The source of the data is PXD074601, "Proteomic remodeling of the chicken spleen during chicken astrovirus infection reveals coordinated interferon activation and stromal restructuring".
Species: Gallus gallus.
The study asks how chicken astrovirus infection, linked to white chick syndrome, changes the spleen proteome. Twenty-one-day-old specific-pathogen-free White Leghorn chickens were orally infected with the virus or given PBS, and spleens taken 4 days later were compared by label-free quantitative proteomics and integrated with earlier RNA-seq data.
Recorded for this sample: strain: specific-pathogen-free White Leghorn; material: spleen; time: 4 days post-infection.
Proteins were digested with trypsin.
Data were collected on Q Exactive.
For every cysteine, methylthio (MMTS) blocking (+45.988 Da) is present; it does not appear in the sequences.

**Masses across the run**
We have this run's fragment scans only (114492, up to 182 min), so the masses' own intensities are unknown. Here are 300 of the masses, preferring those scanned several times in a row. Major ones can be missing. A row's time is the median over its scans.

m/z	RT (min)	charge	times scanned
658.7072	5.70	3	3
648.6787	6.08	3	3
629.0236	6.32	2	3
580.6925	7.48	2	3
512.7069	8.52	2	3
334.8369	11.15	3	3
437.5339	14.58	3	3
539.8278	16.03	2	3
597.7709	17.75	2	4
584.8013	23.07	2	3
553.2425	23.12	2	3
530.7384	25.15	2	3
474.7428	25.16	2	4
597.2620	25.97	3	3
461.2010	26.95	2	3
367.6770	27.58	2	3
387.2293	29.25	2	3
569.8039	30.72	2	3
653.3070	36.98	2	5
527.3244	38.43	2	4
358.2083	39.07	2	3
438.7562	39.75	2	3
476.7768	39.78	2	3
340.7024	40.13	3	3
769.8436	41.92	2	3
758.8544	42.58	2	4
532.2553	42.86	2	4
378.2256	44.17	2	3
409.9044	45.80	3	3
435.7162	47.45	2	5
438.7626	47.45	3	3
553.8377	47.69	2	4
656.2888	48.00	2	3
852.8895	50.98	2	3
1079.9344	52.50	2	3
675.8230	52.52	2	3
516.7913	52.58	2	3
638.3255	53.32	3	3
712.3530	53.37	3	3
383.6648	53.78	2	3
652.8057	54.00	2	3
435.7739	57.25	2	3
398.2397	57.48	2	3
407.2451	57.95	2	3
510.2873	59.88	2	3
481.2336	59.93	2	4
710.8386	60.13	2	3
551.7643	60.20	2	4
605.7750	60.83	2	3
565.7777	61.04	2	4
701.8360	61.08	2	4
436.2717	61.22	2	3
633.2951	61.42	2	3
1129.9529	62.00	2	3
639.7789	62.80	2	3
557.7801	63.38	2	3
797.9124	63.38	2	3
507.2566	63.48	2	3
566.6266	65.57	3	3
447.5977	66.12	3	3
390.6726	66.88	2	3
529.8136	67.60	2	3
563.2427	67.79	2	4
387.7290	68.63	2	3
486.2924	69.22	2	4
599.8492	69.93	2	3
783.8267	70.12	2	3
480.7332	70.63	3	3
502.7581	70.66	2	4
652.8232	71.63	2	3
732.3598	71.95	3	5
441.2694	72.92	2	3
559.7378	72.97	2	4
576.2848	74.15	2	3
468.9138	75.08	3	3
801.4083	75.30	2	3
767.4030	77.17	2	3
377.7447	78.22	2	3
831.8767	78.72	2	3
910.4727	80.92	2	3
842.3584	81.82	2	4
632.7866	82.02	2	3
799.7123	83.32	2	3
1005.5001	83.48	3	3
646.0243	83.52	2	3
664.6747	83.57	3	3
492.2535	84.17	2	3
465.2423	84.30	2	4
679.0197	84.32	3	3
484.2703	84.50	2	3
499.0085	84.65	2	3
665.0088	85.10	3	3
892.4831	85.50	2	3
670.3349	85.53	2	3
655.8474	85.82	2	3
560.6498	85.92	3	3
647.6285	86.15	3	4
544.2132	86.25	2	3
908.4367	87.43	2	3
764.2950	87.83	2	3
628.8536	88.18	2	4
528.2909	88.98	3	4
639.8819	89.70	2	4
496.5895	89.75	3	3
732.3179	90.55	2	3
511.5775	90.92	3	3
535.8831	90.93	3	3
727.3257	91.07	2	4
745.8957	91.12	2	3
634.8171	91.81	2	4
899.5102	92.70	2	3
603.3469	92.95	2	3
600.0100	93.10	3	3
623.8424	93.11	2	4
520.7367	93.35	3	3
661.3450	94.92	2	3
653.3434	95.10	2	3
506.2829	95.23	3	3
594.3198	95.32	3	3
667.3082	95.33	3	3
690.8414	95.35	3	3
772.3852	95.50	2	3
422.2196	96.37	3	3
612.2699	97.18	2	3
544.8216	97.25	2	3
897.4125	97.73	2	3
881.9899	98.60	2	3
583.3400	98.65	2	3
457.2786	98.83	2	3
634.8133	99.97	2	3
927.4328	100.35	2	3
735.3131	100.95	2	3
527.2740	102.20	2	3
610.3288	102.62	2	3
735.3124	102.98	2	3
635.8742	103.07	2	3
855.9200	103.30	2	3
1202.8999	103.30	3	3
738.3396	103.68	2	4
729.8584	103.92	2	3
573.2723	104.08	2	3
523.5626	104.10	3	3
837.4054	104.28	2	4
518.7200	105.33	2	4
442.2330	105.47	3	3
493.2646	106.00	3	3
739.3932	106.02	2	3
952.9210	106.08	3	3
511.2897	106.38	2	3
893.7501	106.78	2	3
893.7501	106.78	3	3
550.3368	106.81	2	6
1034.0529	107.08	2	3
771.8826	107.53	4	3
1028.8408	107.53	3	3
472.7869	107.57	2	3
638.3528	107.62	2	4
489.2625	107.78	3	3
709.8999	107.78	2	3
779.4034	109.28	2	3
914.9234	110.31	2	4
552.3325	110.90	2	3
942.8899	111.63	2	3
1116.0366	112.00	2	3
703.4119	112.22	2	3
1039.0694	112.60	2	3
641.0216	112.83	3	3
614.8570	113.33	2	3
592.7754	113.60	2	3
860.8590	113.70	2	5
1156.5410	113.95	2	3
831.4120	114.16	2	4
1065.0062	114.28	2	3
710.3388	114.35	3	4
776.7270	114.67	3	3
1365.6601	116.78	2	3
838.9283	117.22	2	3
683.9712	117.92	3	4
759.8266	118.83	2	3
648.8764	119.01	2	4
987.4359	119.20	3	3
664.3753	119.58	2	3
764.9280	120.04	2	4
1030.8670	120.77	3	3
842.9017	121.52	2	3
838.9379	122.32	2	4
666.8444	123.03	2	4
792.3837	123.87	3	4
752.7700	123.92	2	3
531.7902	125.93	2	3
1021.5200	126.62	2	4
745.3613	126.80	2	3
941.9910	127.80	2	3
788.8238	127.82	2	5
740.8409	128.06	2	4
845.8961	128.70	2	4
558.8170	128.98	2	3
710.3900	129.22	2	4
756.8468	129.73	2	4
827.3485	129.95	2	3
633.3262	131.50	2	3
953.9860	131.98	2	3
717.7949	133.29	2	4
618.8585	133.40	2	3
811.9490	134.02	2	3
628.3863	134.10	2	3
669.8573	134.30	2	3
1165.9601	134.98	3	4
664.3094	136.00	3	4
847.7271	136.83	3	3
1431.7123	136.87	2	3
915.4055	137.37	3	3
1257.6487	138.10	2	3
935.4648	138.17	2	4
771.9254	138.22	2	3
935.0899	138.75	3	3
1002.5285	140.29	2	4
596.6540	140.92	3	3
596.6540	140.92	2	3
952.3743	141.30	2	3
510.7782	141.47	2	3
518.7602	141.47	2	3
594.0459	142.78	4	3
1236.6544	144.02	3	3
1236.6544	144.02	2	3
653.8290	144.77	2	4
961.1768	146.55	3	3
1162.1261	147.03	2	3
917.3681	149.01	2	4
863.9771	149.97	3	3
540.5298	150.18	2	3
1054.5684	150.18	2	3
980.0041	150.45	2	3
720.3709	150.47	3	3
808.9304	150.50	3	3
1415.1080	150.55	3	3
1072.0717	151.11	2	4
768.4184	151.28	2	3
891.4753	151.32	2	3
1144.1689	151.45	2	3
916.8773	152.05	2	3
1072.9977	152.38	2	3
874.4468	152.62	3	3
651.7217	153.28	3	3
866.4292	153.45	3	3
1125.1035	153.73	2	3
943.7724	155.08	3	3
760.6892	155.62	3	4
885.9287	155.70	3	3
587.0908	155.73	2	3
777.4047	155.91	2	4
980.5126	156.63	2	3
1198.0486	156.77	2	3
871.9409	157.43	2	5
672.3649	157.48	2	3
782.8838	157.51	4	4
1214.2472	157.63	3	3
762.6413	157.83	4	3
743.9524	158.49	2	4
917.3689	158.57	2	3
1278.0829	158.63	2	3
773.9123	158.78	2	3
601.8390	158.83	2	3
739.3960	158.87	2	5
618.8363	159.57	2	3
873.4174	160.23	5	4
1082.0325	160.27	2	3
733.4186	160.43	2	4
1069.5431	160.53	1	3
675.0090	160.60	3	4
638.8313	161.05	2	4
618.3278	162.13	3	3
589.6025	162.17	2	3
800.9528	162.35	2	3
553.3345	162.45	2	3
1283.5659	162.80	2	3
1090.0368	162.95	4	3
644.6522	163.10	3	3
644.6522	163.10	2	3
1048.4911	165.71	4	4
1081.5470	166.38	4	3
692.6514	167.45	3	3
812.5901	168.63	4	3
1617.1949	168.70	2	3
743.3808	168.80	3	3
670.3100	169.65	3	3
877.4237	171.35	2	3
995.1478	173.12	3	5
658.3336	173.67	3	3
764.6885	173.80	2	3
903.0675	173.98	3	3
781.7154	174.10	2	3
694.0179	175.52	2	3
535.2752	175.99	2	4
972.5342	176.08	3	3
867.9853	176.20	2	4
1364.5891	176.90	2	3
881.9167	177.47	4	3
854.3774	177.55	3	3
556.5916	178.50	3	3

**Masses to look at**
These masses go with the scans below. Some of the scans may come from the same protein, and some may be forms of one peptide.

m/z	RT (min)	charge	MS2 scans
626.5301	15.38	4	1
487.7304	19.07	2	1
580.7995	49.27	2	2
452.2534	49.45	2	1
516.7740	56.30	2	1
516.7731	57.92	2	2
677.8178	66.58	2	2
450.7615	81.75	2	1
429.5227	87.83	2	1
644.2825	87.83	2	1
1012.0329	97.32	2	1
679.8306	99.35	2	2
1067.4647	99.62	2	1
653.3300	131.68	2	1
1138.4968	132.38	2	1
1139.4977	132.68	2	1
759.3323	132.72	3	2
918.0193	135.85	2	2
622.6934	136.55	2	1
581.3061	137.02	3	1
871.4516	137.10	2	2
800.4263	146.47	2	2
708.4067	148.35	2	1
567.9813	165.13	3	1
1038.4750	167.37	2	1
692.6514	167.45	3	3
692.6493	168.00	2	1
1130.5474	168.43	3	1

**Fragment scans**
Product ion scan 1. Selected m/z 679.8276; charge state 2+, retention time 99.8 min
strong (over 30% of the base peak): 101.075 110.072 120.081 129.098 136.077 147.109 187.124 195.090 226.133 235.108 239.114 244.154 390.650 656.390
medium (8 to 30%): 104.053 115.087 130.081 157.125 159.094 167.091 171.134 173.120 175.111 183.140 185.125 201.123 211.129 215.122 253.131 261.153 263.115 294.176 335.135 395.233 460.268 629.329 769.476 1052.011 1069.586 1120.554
Proposed peptides:
1) THGNYFLMTFK (probable)
From: ATP synthase subunit gamma (ATP5C1, A0A8V0XSQ1)
Labelled peaks: 294.176 -> y2; 395.233 -> y3; 1120.554 -> y9; 239.114 -> b2; 335.135 -> int. GNY; 104.053 -> imm. M; 110.072 -> imm. H; 120.081 -> imm. F; 136.077 -> imm. Y

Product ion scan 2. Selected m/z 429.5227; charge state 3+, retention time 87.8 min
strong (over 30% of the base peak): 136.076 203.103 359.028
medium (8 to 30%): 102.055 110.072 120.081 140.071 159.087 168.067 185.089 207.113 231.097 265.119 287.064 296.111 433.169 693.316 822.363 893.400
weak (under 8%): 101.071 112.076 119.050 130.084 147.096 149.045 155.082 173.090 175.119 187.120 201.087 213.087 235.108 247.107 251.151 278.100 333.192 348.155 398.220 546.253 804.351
Proposed peptides:
1) TEYAEFLHCK (confident)
From: Dynamin-3 (DNM3, A0A8V0YTL7)
Labelled peaks: 296.111 -> y2; 433.169 -> y3; 546.253 -> y4; 693.316 -> y5; 822.363 -> y6; 893.400 -> y7; 231.097 -> b2; 278.100 -> y2-H2O; 265.119 -> y4-NH3 2+; 804.351 -> y6-H2O; 213.087 -> b2-H2O; 203.103 -> a2; 173.090 -> int. AE-CO; 201.087 -> int. AE; 207.113 -> int. YA-CO; 235.108 -> int. YA; 251.151 -> int. LH; 287.064 -> int. HC; 348.155 -> int. AEF; 398.220 -> int. FLH; 102.055 -> imm. E; 110.072 -> imm. H; 120.081 -> imm. F; 136.076 -> imm. Y

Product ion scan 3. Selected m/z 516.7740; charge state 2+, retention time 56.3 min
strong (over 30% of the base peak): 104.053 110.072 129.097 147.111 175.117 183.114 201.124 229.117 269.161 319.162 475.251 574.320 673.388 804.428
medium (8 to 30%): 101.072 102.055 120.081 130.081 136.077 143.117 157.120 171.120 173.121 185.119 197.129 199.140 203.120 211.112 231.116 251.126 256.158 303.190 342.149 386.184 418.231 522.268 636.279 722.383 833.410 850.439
Proposed peptides:
1) EVMVVGVGDK (confident)
From: ATP synthase subunit gamma (ATP5C1, A0A8V0XSQ1)
Labelled peaks: 147.111 -> y1; 319.162 -> y3; 418.231 -> y4; 475.251 -> y5; 574.320 -> y6; 673.388 -> y7; 804.428 -> y8; 229.117 -> b2; 342.149 -> b3-H2O; 102.055 -> a1; 201.124 -> a2; 203.120 -> int. VM-CO; 231.116 -> int. VM; 104.053 -> imm. M

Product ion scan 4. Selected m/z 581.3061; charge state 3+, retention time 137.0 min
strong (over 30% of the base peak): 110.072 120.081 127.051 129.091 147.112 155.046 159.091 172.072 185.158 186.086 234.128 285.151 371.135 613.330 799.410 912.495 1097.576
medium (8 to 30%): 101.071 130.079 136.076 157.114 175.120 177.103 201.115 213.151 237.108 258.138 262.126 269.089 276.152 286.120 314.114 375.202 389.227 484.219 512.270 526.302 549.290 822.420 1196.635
Proposed peptides:
1) GNNFLVGQLWSHLEK (confident)
From: Isoamyl acetate-hydrolyzing esterase 1 homolog (IAH1, A0A8V0XIU4)
Labelled peaks: 147.112 -> y1; 276.152 -> y2; 526.302 -> y4; 613.330 -> y5; 799.410 -> y6; 912.495 -> y7; 1097.576 -> y9; 549.290 -> y9 2+; 1196.635 -> y10; 172.072 -> b2; 286.120 -> b3; 512.270 -> y8-NH3 2+; 155.046 -> b2-NH3; 269.089 -> b3-NH3; 186.086 -> int. GQ; 375.202 -> int. NFL; 101.071 -> imm. Q; 110.072 -> imm. H; 120.081 -> imm. F; 159.091 -> imm. W

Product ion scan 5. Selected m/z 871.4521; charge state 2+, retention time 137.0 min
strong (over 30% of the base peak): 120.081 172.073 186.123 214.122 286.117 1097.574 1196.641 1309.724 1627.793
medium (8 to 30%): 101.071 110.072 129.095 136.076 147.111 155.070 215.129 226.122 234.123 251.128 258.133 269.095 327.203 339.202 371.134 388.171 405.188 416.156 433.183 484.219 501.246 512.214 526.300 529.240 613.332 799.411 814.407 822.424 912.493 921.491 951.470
The same neutral mass as scan 4, at another charge and at about the same time. Recurring here: that scan's b3, y1, y4, y5, y6, y7, y9 and y10.
Proposed peptides:
1) GNNFLVGQLWSHLEK (confident)
From: Isoamyl acetate-hydrolyzing esterase 1 homolog (IAH1, A0A8V0XIU4)
Labelled peaks: 147.111 -> y1; 526.300 -> y4; 613.332 -> y5; 799.411 -> y6; 912.493 -> y7; 1097.574 -> y9; 1196.641 -> y10; 1309.724 -> y11; 172.073 -> b2; 286.117 -> b3; 433.183 -> b4; 416.156 -> b4-NH3; 529.240 -> b5-NH3; 405.188 -> a4; 101.071 -> imm. Q; 110.072 -> imm. H; 120.081 -> imm. F

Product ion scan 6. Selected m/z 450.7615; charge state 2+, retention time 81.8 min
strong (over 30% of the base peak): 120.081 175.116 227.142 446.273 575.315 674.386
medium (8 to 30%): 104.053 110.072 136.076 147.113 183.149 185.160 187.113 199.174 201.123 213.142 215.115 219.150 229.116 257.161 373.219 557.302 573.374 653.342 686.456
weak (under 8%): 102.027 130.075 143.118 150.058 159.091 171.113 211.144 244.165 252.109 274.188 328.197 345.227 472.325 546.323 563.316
Proposed peptides:
1) [Acetyl]-ALVETAVR (confident)
From: Isoamyl acetate-hydrolyzing esterase 1 homolog (IAH1, A0A8V0XIU4)
Labelled peaks: 175.116 -> y1; 274.188 -> y2; 345.227 -> y3; 446.273 -> y4; 575.315 -> y5; 674.386 -> y6; 227.142 -> b2; 257.161 -> y2-NH3; 328.197 -> y3-NH3; 557.302 -> y5-H2O; 143.118 -> int. AV-CO; 171.113 -> int. AV

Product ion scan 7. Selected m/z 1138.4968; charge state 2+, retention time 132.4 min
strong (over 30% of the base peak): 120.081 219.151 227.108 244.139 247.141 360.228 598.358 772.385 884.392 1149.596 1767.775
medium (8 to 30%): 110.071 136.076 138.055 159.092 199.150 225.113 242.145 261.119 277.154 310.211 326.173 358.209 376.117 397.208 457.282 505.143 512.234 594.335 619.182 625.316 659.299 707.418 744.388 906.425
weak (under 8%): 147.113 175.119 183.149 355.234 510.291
Proposed peptides:
1) FVLCPECENPETDLHVNPK (confident)
From: Eukaryotic translation initiation factor 5 (EIF5, Q5ZIE0)
Labelled peaks: 147.113 -> y1; 358.209 -> y3; 457.282 -> y4; 594.335 -> y5; 707.418 -> y6; 1149.596 -> y10; 1767.775 -> y15; 884.392 -> y15 2+; 247.141 -> b2; 360.228 -> b3; 219.151 -> a2; 505.143 -> int. PECE; 619.182 -> int. PECEN; 110.071 -> imm. H; 120.081 -> imm. F

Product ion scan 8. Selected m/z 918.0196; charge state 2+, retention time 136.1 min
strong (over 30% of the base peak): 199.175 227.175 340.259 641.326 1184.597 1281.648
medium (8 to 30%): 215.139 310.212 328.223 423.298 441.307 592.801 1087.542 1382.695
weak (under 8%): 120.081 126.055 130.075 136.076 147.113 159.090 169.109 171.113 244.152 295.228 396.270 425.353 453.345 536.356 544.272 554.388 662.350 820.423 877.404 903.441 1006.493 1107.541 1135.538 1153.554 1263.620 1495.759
Proposed peptides:
1) IILITPPPLQESAWEK (confident)
From: Isoamyl acetate-hydrolyzing esterase 1 homolog (IAH1, A0A8V0XIU4)
Labelled peaks: 147.113 -> y1; 877.404 -> y7; 1087.542 -> y9; 544.272 -> y9 2+; 1184.597 -> y10; 592.801 -> y10 2+; 1281.648 -> y11; 641.326 -> y11 2+; 1382.695 -> y12; 227.175 -> b2; 340.259 -> b3; 453.345 -> b4; 554.388 -> b5; 215.139 -> int. IT; 310.212 -> int. LIT-H2O; 328.223 -> int. LIT; 441.307 -> int. ILIT; 662.350 -> int. PPPLQE; 159.090 -> imm. W

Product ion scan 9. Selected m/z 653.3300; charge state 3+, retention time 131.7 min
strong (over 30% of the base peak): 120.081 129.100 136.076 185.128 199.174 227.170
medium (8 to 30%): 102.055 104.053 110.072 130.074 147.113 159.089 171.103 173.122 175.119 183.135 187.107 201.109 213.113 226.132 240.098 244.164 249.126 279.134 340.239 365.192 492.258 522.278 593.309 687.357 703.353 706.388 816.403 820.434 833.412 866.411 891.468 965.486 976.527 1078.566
Proposed peptides:
1) QHVPLEEYAANLTSMVR (confident)
From: Isoamyl acetate-hydrolyzing esterase 1 homolog (IAH1, A0A8V0XIU4)
Labelled peaks: 175.119 -> y1; 492.258 -> y4; 593.309 -> y5; 706.388 -> y6; 820.434 -> y7; 891.468 -> y8; 365.192 -> b3; 833.412 -> b7; 102.055 -> imm. E; 104.053 -> imm. M; 110.072 -> imm. H; 136.076 -> imm. Y

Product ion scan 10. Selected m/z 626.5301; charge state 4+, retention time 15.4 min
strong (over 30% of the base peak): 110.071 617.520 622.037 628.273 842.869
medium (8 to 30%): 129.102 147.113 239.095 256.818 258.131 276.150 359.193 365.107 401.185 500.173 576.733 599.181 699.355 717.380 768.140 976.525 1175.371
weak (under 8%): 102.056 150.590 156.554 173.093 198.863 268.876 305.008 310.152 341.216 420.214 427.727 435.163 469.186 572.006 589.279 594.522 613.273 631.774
Proposed peptides:
1) EAHDTHKGEEEQEEHPSKEEK (probable)
From: DNA (cytosine-5-)-methyltransferase (DNMT3A, A0A8V0Y6F7)
Labelled peaks: 147.113 -> y1; 717.380 -> y6; 359.193 -> y6 2+; 427.727 -> y7 2+; 842.869 -> y14 2+; 129.102 -> y1-H2O; 435.163 -> b4-H2O; 401.185 -> b7-H2O 2+; 102.056 -> a1; 173.093 -> a2; 310.152 -> a3; 110.071 -> imm. H

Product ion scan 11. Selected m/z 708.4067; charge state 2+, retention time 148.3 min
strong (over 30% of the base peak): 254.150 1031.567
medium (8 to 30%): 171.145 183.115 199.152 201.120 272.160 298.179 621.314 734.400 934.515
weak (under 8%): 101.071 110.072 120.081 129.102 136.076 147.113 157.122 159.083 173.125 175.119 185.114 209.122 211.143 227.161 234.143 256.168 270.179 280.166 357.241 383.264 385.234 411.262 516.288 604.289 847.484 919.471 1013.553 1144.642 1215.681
Proposed peptides:
1) LSALPSLLPYWR (confident)
From: Isoamyl acetate-hydrolyzing esterase 1 homolog (IAH1, A0A8V0XIU4)
Labelled peaks: 175.119 -> y1; 621.314 -> y4; 734.400 -> y5; 847.484 -> y6; 934.515 -> y7; 1031.567 -> y8; 516.288 -> y8 2+; 1144.642 -> y9; 1215.681 -> y10; 272.160 -> b3; 604.289 -> y4-NH3; 1013.553 -> y8-H2O; 183.115 -> b2-H2O; 254.150 -> b3-H2O; 211.143 -> int. LP; 280.166 -> int. LPS-H2O; 298.179 -> int. LPS; 411.262 -> int. LPSL; 136.076 -> imm. Y

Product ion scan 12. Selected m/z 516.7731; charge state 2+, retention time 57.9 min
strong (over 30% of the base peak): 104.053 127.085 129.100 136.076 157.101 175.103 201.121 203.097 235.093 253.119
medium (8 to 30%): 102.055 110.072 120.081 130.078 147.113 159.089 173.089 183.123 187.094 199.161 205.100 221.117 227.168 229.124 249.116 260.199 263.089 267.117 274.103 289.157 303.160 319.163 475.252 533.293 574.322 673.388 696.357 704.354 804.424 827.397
Same precursor as scan 3, but 2 min later. The peaks in common include scan 3's y1, y3, y5, y6, y7 and y8.
Proposed peptides:
1) EVMVVGVGDK (confident)
From: ATP synthase subunit gamma (ATP5C1, A0A8V0XSQ1)
Labelled peaks: 147.113 -> y1; 319.163 -> y3; 475.252 -> y5; 574.322 -> y6; 673.388 -> y7; 804.424 -> y8; 229.124 -> y5-H2O 2+; 102.055 -> a1; 201.121 -> a2; 104.053 -> imm. M

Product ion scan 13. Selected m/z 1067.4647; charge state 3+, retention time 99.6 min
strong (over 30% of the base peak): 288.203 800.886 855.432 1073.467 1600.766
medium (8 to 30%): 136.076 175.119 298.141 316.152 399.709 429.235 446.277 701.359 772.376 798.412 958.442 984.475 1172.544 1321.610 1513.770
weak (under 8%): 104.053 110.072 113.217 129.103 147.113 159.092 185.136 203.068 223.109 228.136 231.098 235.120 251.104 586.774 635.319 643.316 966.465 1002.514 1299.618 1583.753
Proposed peptides:
1) YSSGSASYPHTAPSMCLNSDLEGPPQEATR at M+1 (possible)
From: Poly(rC) binding protein 2 (PCBP2, A0A8V1A123), if the peptide is right
Labelled peaks: 175.119 -> y1; 701.359 -> y6; 798.412 -> y7; 399.709 -> y7 2+; 855.432 -> y8; 984.475 -> y9; 1299.618 -> y12; 251.104 -> b2; 966.465 -> y9-H2O; 1073.467 -> y20-NH3 2+; 223.109 -> a2; 298.141 -> int. SDL-H2O; 316.152 -> int. SDL; 104.053 -> imm. M; 110.072 -> imm. H; 136.076 -> imm. Y

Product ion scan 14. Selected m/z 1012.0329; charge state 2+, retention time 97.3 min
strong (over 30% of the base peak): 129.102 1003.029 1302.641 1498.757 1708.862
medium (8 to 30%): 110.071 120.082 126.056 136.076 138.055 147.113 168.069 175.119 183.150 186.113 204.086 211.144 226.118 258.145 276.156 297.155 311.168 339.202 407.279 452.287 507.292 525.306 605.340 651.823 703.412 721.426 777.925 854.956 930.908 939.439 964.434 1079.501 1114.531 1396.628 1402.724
Proposed peptides:
1) EGKPLPVPQLLTESEEEK (probable)
From: palmitoyl-CoA hydrolase (ACOT7, A0A8V0ZAB8)
Labelled peaks: 147.113 -> y1; 276.156 -> y2; 964.434 -> y8; 1302.641 -> y11; 651.823 -> y11 2+; 1498.757 -> y13; 854.956 -> y15 2+; 525.306 -> b5; 721.426 -> b7; 129.102 -> y1-H2O; 258.145 -> y2-H2O; 297.155 -> b3-H2O; 507.292 -> b5-H2O; 703.412 -> b7-H2O; 1003.029 -> precursor-H2O 2+; 183.150 -> int. PL-CO; 211.144 -> int. PL; 226.118 -> int. PQ; 339.202 -> int. PQL; 452.287 -> int. PQLL

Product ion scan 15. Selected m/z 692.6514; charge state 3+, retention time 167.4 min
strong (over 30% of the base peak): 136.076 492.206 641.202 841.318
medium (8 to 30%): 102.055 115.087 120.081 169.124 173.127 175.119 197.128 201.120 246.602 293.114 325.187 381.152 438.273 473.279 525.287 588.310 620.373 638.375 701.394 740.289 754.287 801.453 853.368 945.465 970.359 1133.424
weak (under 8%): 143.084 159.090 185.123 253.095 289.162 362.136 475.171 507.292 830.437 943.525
Proposed peptides:
1) DHQPCIIFMDEIDAIGGR (confident)
From: 26S proteasome regulatory subunit 10B (PSMC6, A0A1L1RP66)
Labelled peaks: 175.119 -> y1; 289.162 -> y3; 473.279 -> y5; 588.310 -> y6; 701.394 -> y7; 830.437 -> y8; 945.465 -> y9; 253.095 -> b2; 381.152 -> b3; 740.289 -> b6; 853.368 -> b7; 362.136 -> b6-NH3 2+; 492.206 -> b8-NH3 2+; 102.055 -> imm. E; 120.081 -> imm. F

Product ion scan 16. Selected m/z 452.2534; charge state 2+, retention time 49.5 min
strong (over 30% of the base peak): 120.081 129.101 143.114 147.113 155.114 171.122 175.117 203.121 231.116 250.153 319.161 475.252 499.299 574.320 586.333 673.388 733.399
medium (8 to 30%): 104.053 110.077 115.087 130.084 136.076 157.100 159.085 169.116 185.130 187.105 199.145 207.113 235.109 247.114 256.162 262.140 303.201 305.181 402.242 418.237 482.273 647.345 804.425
Relative to scan 12, the neutral mass is about 129.04 Da lighter. Shared peaks include that scan's y1, y3, y5, y6, y7 and y8.
Proposed peptides:
1) VMVVGVGDK (confident)
From: ATP synthase subunit gamma (ATP5C1, A0A8V0XSQ1)
Labelled peaks: 147.113 -> y1; 262.140 -> y2; 319.161 -> y3; 475.252 -> y5; 574.320 -> y6; 673.388 -> y7; 804.425 -> y8; 231.116 -> b2; 129.101 -> y1-H2O; 130.084 -> y1-NH3; 203.121 -> a2; 104.053 -> imm. M

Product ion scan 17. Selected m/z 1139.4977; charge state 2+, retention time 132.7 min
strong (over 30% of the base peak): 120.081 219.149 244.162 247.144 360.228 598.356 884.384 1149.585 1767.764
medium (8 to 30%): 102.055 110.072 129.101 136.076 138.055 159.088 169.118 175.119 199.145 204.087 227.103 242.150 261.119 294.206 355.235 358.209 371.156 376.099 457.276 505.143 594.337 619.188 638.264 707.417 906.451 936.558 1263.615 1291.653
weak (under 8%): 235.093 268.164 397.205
Proposed peptides:
1) FVLCPECENPETDLHVNPK at M+2 (confident)
From: Eukaryotic translation initiation factor 5 (EIF5, Q5ZIE0)
Labelled peaks: 244.162 -> y2; 358.209 -> y3; 457.276 -> y4; 594.337 -> y5; 707.417 -> y6; 1149.585 -> y10; 1263.615 -> y11; 1767.764 -> y15; 884.384 -> y15 2+; 247.144 -> b2; 360.228 -> b3; 129.101 -> y1-H2O; 219.149 -> a2; 227.103 -> int. PE; 376.099 -> int. CPE; 505.143 -> int. PECE; 619.188 -> int. PECEN; 102.055 -> imm. E; 110.072 -> imm. H; 120.081 -> imm. F

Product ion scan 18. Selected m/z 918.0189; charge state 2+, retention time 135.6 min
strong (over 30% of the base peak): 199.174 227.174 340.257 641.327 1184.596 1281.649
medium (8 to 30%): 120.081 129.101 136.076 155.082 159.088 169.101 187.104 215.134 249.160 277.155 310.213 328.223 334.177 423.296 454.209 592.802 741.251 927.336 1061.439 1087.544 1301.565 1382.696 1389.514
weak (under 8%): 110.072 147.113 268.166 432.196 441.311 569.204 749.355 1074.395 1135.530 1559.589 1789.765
The same precursor as scan 8. Recurring here: that scan's b3, y1, y9, y10, y10 2+, y11, y11 2+ and y12.
Proposed peptides:
1) IILITPPPLQESAWEK (confident)
From: Isoamyl acetate-hydrolyzing esterase 1 homolog (IAH1, A0A8V0XIU4)
Labelled peaks: 147.113 -> y1; 1087.544 -> y9; 1184.596 -> y10; 592.802 -> y10 2+; 1281.649 -> y11; 641.327 -> y11 2+; 1382.696 -> y12; 227.174 -> b2; 340.257 -> b3; 129.101 -> y1-H2O; 310.213 -> int. LIT-H2O; 328.223 -> int. LIT; 441.311 -> int. ILIT
Looks chimeric with: LYGLGEEFWGDDGCTK [z=2] - 277.155 -> b2; 334.177 -> b3; 569.204 -> y5; 741.251 -> y7; 927.336 -> y8; 1389.514 -> y12

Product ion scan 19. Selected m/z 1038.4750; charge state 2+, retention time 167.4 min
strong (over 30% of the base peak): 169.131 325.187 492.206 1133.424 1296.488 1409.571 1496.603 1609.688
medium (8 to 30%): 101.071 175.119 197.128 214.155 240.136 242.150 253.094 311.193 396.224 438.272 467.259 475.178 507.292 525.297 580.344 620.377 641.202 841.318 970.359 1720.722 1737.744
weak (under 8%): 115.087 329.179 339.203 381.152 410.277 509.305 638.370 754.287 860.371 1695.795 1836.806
Proposed peptides:
1) DHQPCIIFMDEIDAIGGR (possible)
2) VSELFGGCCRPTGAAFRGR (unlikely)
From: 26S proteasome regulatory subunit 10B (PSMC6, A0A1L1RP66), if the peptide is right
Labelled peaks under the best match: 175.119 -> y1; 1695.795 -> y15; 253.094 -> b2; 381.152 -> b3; 101.071 -> imm. Q

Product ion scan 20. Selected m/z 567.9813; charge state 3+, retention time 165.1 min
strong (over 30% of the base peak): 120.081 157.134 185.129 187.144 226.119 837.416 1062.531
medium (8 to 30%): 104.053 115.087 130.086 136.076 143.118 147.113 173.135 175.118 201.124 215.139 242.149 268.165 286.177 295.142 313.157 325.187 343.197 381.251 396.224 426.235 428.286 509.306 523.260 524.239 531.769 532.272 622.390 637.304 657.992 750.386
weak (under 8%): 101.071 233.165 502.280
Proposed peptides:
1) AITIAGIPQSIIECVK (probable)
From: Poly(rC) binding protein 2 (PCBP2, A0A8V1A123)
Labelled peaks: 147.113 -> y1; 637.304 -> y5; 750.386 -> y6; 837.416 -> y7; 1062.531 -> y9; 531.769 -> y9 2+; 185.129 -> b2; 286.177 -> b3; 130.086 -> y1-NH3; 523.260 -> y9-NH3 2+; 268.165 -> b3-H2O; 381.251 -> b4-H2O; 509.306 -> b6-H2O; 622.390 -> b7-H2O; 157.134 -> a2; 187.144 -> int. IT-CO; 201.124 -> int. SI; 215.139 -> int. IT; 226.119 -> int. PQ; 242.149 -> int. IAG; 343.197 -> int. TIAG; 396.224 -> int. GIPQ; 426.235 -> int. IPQS; 101.071 -> imm. Q

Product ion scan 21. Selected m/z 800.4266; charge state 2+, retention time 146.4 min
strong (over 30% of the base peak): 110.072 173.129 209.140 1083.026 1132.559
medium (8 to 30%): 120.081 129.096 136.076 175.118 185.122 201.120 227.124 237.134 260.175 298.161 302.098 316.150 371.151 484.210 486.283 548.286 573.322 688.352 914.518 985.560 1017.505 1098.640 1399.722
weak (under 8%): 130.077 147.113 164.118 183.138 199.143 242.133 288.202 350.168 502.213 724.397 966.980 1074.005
Proposed peptides:
1) SLDDALALLDSPELK (confident)
From: Dihydrofolate reductase (DHFR, P00378)
Labelled peaks: 147.113 -> y1; 573.322 -> y5; 688.352 -> y6; 914.518 -> y8; 985.560 -> y9; 1098.640 -> y10; 1399.722 -> y13; 201.120 -> b2; 316.150 -> b3; 502.213 -> b5; 484.210 -> b5-H2O; 173.129 -> a2; 302.098 -> int. DDA

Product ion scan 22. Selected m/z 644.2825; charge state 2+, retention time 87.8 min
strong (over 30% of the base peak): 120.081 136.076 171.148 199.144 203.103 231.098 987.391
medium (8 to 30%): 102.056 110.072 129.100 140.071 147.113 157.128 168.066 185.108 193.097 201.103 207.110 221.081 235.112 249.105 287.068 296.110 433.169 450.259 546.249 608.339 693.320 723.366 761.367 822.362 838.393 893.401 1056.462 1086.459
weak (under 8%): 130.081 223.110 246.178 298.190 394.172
Proposed peptides:
1) TEYAEFLHCK at M+1 (confident)
From: Dynamin-3 (DNM3, A0A8V0YTL7)
Labelled peaks: 147.113 -> y1; 296.110 -> y2; 433.169 -> y3; 546.249 -> y4; 693.320 -> y5; 822.362 -> y6; 893.401 -> y7; 1056.462 -> y8; 231.098 -> b2; 203.103 -> a2; 102.056 -> imm. E; 110.072 -> imm. H; 120.081 -> imm. F; 136.076 -> imm. Y

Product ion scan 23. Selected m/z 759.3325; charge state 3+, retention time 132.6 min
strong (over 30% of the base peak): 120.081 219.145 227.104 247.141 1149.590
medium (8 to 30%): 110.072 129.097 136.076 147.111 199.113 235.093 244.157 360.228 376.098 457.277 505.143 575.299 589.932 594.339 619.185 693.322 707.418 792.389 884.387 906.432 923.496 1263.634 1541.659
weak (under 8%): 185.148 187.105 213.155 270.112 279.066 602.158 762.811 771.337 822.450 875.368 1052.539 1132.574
Same neutral mass as scan 7, at another charge and at about the same time. Recurring here: that scan's b2, b3, y1, y4, y5, y6, y10 and y15 2+.
Proposed peptides:
1) FVLCPECENPETDLHVNPK (confident)
From: Eukaryotic translation initiation factor 5 (EIF5, Q5ZIE0)
Labelled peaks: 147.111 -> y1; 457.277 -> y4; 594.339 -> y5; 707.418 -> y6; 822.450 -> y7; 923.496 -> y8; 1052.539 -> y9; 1149.590 -> y10; 575.299 -> y10 2+; 1263.634 -> y11; 1541.659 -> y13; 771.337 -> y13 2+; 884.387 -> y15 2+; 247.141 -> b2; 360.228 -> b3; 1132.574 -> y10-NH3; 219.145 -> a2; 227.104 -> int. PE; 376.098 -> int. CPE; 505.143 -> int. PECE; 619.185 -> int. PECEN; 693.322 -> int. PETDLH; 110.072 -> imm. H; 120.081 -> imm. F

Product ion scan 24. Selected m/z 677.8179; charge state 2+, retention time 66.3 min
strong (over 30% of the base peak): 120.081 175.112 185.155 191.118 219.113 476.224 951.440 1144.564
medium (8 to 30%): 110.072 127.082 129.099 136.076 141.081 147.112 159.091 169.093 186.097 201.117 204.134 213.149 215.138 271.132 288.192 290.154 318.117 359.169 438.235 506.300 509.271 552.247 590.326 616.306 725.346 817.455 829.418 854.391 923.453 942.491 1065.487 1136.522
Proposed peptides:
1) AFANPEDTASFGK (confident)
From: Microsomal glutathione S-transferase 1 (MGST1, A0A8V0YGN2)
Labelled peaks: 147.112 -> y1; 204.134 -> y2; 438.235 -> y4; 509.271 -> y5; 725.346 -> y7; 854.391 -> y8; 951.440 -> y9; 476.224 -> y9 2+; 1065.487 -> y10; 1136.522 -> y11; 219.113 -> b2; 290.154 -> b3; 191.118 -> a2; 120.081 -> imm. F

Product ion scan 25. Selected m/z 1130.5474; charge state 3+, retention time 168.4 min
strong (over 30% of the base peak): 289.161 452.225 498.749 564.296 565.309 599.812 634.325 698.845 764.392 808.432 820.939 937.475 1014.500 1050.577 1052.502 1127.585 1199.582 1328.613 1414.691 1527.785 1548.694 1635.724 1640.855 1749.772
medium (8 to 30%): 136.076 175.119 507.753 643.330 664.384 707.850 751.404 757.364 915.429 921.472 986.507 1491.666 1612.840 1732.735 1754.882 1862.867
Proposed peptides:
1) RPPSFGDASVIASELLNSGYEFDEGSVIYNR (confident)
From: ATP synthase subunit gamma (ATP5C1, A0A8V0XSQ1)
Labelled peaks: 175.119 -> y1; 289.161 -> y2; 452.225 -> y3; 565.309 -> y4; 664.384 -> y5; 751.404 -> y6; 808.432 -> y7; 937.475 -> y8; 1052.502 -> y9; 1199.582 -> y10; 1328.613 -> y11; 1491.666 -> y12; 1548.694 -> y13; 1635.724 -> y14; 1749.772 -> y15; 1862.867 -> y16; 757.364 -> b7; 915.429 -> b9; 1014.500 -> b10; 507.753 -> b10 2+; 1127.585 -> b11; 564.296 -> b11 2+; 599.812 -> b12 2+; 643.330 -> b13 2+; 1414.691 -> b14; 707.850 -> b14 2+; 1527.785 -> b15; 764.392 -> b15 2+; 1640.855 -> b16; 820.939 -> b16 2+; 921.472 -> b18 2+; 1732.735 -> y15-NH3; 498.749 -> b10-H2O 2+; 634.325 -> b13-H2O 2+; 698.845 -> b14-H2O 2+; 986.507 -> a10; 136.076 -> imm. Y

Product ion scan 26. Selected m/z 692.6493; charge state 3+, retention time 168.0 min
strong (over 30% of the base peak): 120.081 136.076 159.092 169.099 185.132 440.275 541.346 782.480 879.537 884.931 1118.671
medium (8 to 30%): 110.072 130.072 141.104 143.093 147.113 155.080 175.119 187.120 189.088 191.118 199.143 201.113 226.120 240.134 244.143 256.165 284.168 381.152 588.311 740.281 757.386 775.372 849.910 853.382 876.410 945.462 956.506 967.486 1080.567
Same precursor as scan 15. The peaks in common include that scan's b3, b6, b7, y1, y6 and y9.
Proposed peptides:
1) DHQPCIIFMDEIDAIGGR (probable)
From: 26S proteasome regulatory subunit 10B (PSMC6, A0A1L1RP66)
Labelled peaks: 175.119 -> y1; 588.311 -> y6; 945.462 -> y9; 381.152 -> b3; 740.281 -> b6; 853.382 -> b7; 110.072 -> imm. H; 120.081 -> imm. F

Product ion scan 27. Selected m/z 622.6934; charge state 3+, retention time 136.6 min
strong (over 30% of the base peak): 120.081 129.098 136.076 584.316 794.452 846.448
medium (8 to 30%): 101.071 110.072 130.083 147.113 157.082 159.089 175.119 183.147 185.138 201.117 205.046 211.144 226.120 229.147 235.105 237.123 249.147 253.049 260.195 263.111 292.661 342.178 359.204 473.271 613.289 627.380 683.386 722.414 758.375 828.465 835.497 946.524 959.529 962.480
Proposed peptides:
1) ILHTFAYLIPLPQPSR (probable)
From: Microsomal glutathione S-transferase 1 (MGST1, A0A8V0YGN2)
Labelled peaks: 175.119 -> y1; 359.204 -> y3; 584.316 -> y5; 292.661 -> y5 2+; 794.452 -> y7; 683.386 -> b6; 846.448 -> b7; 959.529 -> b8; 342.178 -> y3-NH3; 211.144 -> int. IP; 226.120 -> int. PQ; 101.071 -> imm. Q; 110.072 -> imm. H; 120.081 -> imm. F; 136.076 -> imm. Y

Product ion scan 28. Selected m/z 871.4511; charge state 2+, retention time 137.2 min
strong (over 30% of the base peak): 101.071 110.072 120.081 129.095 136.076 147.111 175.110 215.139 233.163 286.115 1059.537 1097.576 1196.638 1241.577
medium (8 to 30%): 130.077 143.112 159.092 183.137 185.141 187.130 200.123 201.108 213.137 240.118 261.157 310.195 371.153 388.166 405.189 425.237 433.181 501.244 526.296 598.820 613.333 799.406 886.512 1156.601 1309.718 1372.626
Same precursor as scan 5 and at about the same time. Shared peaks include scan 5's b4, y1, y4, y5, y6, y9, y10 and y11.
Proposed peptides:
1) GNNFLVGQLWSHLEK (confident)
From: Isoamyl acetate-hydrolyzing esterase 1 homolog (IAH1, A0A8V0XIU4)
Labelled peaks: 147.111 -> y1; 526.296 -> y4; 613.333 -> y5; 799.406 -> y6; 1097.576 -> y9; 1196.638 -> y10; 598.820 -> y10 2+; 1309.718 -> y11; 286.115 -> b3; 433.181 -> b4; 405.189 -> a4; 233.163 -> int. FL-CO; 261.157 -> int. FL; 101.071 -> imm. Q; 110.072 -> imm. H; 120.081 -> imm. F; 159.092 -> imm. W

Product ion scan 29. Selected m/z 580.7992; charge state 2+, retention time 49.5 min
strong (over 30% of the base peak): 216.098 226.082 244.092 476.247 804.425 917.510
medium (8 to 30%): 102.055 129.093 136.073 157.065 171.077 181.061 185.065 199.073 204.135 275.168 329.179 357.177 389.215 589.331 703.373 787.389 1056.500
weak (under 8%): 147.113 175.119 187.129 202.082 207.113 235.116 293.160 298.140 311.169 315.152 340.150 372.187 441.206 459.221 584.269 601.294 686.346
Proposed peptides:
1) NEITNLSNAGK (confident)
From: ATP synthase subunit gamma (ATP5C1, A0A8V0XSQ1)
Labelled peaks: 147.113 -> y1; 204.135 -> y2; 389.215 -> y4; 476.247 -> y5; 589.331 -> y6; 703.373 -> y7; 804.425 -> y8; 917.510 -> y9; 244.092 -> b2; 357.177 -> b3; 372.187 -> y4-NH3; 459.221 -> y5-NH3; 686.346 -> y7-NH3; 787.389 -> y8-NH3; 226.082 -> b2-H2O; 340.150 -> b3-NH3; 216.098 -> a2; 329.179 -> a3; 202.082 -> int. SN; 102.055 -> imm. E

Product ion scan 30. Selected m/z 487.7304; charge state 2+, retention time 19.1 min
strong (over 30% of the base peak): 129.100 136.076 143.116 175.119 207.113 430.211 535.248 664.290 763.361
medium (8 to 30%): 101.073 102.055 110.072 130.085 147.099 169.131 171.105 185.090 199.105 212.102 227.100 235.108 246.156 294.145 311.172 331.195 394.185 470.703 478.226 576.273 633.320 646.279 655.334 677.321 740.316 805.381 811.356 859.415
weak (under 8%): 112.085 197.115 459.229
Proposed peptides:
1) NPVEGSTDR (confident)
From: Poly(rC) binding protein 2 (PCBP2, A0A8V1A123)
Labelled peaks: 175.119 -> y1; 478.226 -> y4; 535.248 -> y5; 664.290 -> y6; 763.361 -> y7; 212.102 -> b2; 311.172 -> b3; 646.279 -> y6-H2O; 294.145 -> b3-NH3; 102.055 -> imm. E

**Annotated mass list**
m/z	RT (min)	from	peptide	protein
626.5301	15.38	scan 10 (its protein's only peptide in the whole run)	EAHDTHKGEEEQEEHPSKEEK	DNMT3A (rests on one peptide)
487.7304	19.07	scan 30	NPVEGSTDR	PCBP2
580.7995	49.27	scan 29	NEITNLSNAGK	ATP5C1
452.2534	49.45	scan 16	VMVVGVGDK	ATP5C1
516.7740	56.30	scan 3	EVMVVGVGDK	ATP5C1
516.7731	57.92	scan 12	EVMVVGVGDK	ATP5C1
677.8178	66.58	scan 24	AFANPEDTASFGK	MGST1
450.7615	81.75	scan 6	[Acetyl]-ALVETAVR	IAH1
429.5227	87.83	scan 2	TEYAEFLHCK	DNM3
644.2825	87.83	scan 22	TEYAEFLHCK at M+1	DNM3
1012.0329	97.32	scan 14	EGKPLPVPQLLTESEEEK	ACOT7
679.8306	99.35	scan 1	THGNYFLMTFK	ATP5C1
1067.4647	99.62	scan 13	YSSGSASYPHTAPSMCLNSDLEGPPQEATR at M+1 (uncertain)	PCBP2, if the peptide is right
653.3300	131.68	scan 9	QHVPLEEYAANLTSMVR	IAH1
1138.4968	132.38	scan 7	FVLCPECENPETDLHVNPK	EIF5
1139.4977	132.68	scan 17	FVLCPECENPETDLHVNPK at M+2	EIF5
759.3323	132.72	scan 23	FVLCPECENPETDLHVNPK	EIF5
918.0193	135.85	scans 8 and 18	IILITPPPLQESAWEK	IAH1
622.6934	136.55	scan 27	ILHTFAYLIPLPQPSR	MGST1
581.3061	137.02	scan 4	GNNFLVGQLWSHLEK	IAH1
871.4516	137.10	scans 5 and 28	GNNFLVGQLWSHLEK	IAH1
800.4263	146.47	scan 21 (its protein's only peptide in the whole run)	SLDDALALLDSPELK	DHFR (rests on one peptide)
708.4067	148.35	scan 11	LSALPSLLPYWR	IAH1
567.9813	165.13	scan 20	AITIAGIPQSIIECVK	PCBP2
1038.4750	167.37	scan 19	DHQPCIIFMDEIDAIGGR (only a guess)	PSMC6, if the peptide is right
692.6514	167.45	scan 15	DHQPCIIFMDEIDAIGGR	PSMC6
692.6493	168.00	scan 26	DHQPCIIFMDEIDAIGGR	PSMC6
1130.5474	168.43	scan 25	RPPSFGDASVIASELLNSGYEFDEGSVIYNR	ATP5C1

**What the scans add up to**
- Scans 1, 3, 12, 16, 25 and 29: 5 peptides of ATP synthase subunit gamma (ATP5C1, A0A8V0XSQ1). These scans cover residues 118-138, 146-156 and 161-191 of its 300 residues.
- Scans 4, 5, 6, 8, 9, 11, 18 and 28: 5 peptides of Isoamyl acetate-hydrolyzing esterase 1 homolog (IAH1, A0A8V0XIU4). These scans cover residues 68-75, 166-182, 194-209, 270-284 and 286-297 of its 315 residues.
- Scans 20 and 30: 2 peptides of Poly(rC) binding protein 2 (PCBP2, A0A8V1A123). These scans cover residues 145-160 and 328-336 of its 368 residues. Scan 13 may belong here too.
- Scans 24 and 27: 2 peptides of Microsomal glutathione S-transferase 1 (MGST1, A0A8V0YGN2). These scans cover residues 43-55 and 115-130 of its 155 residues.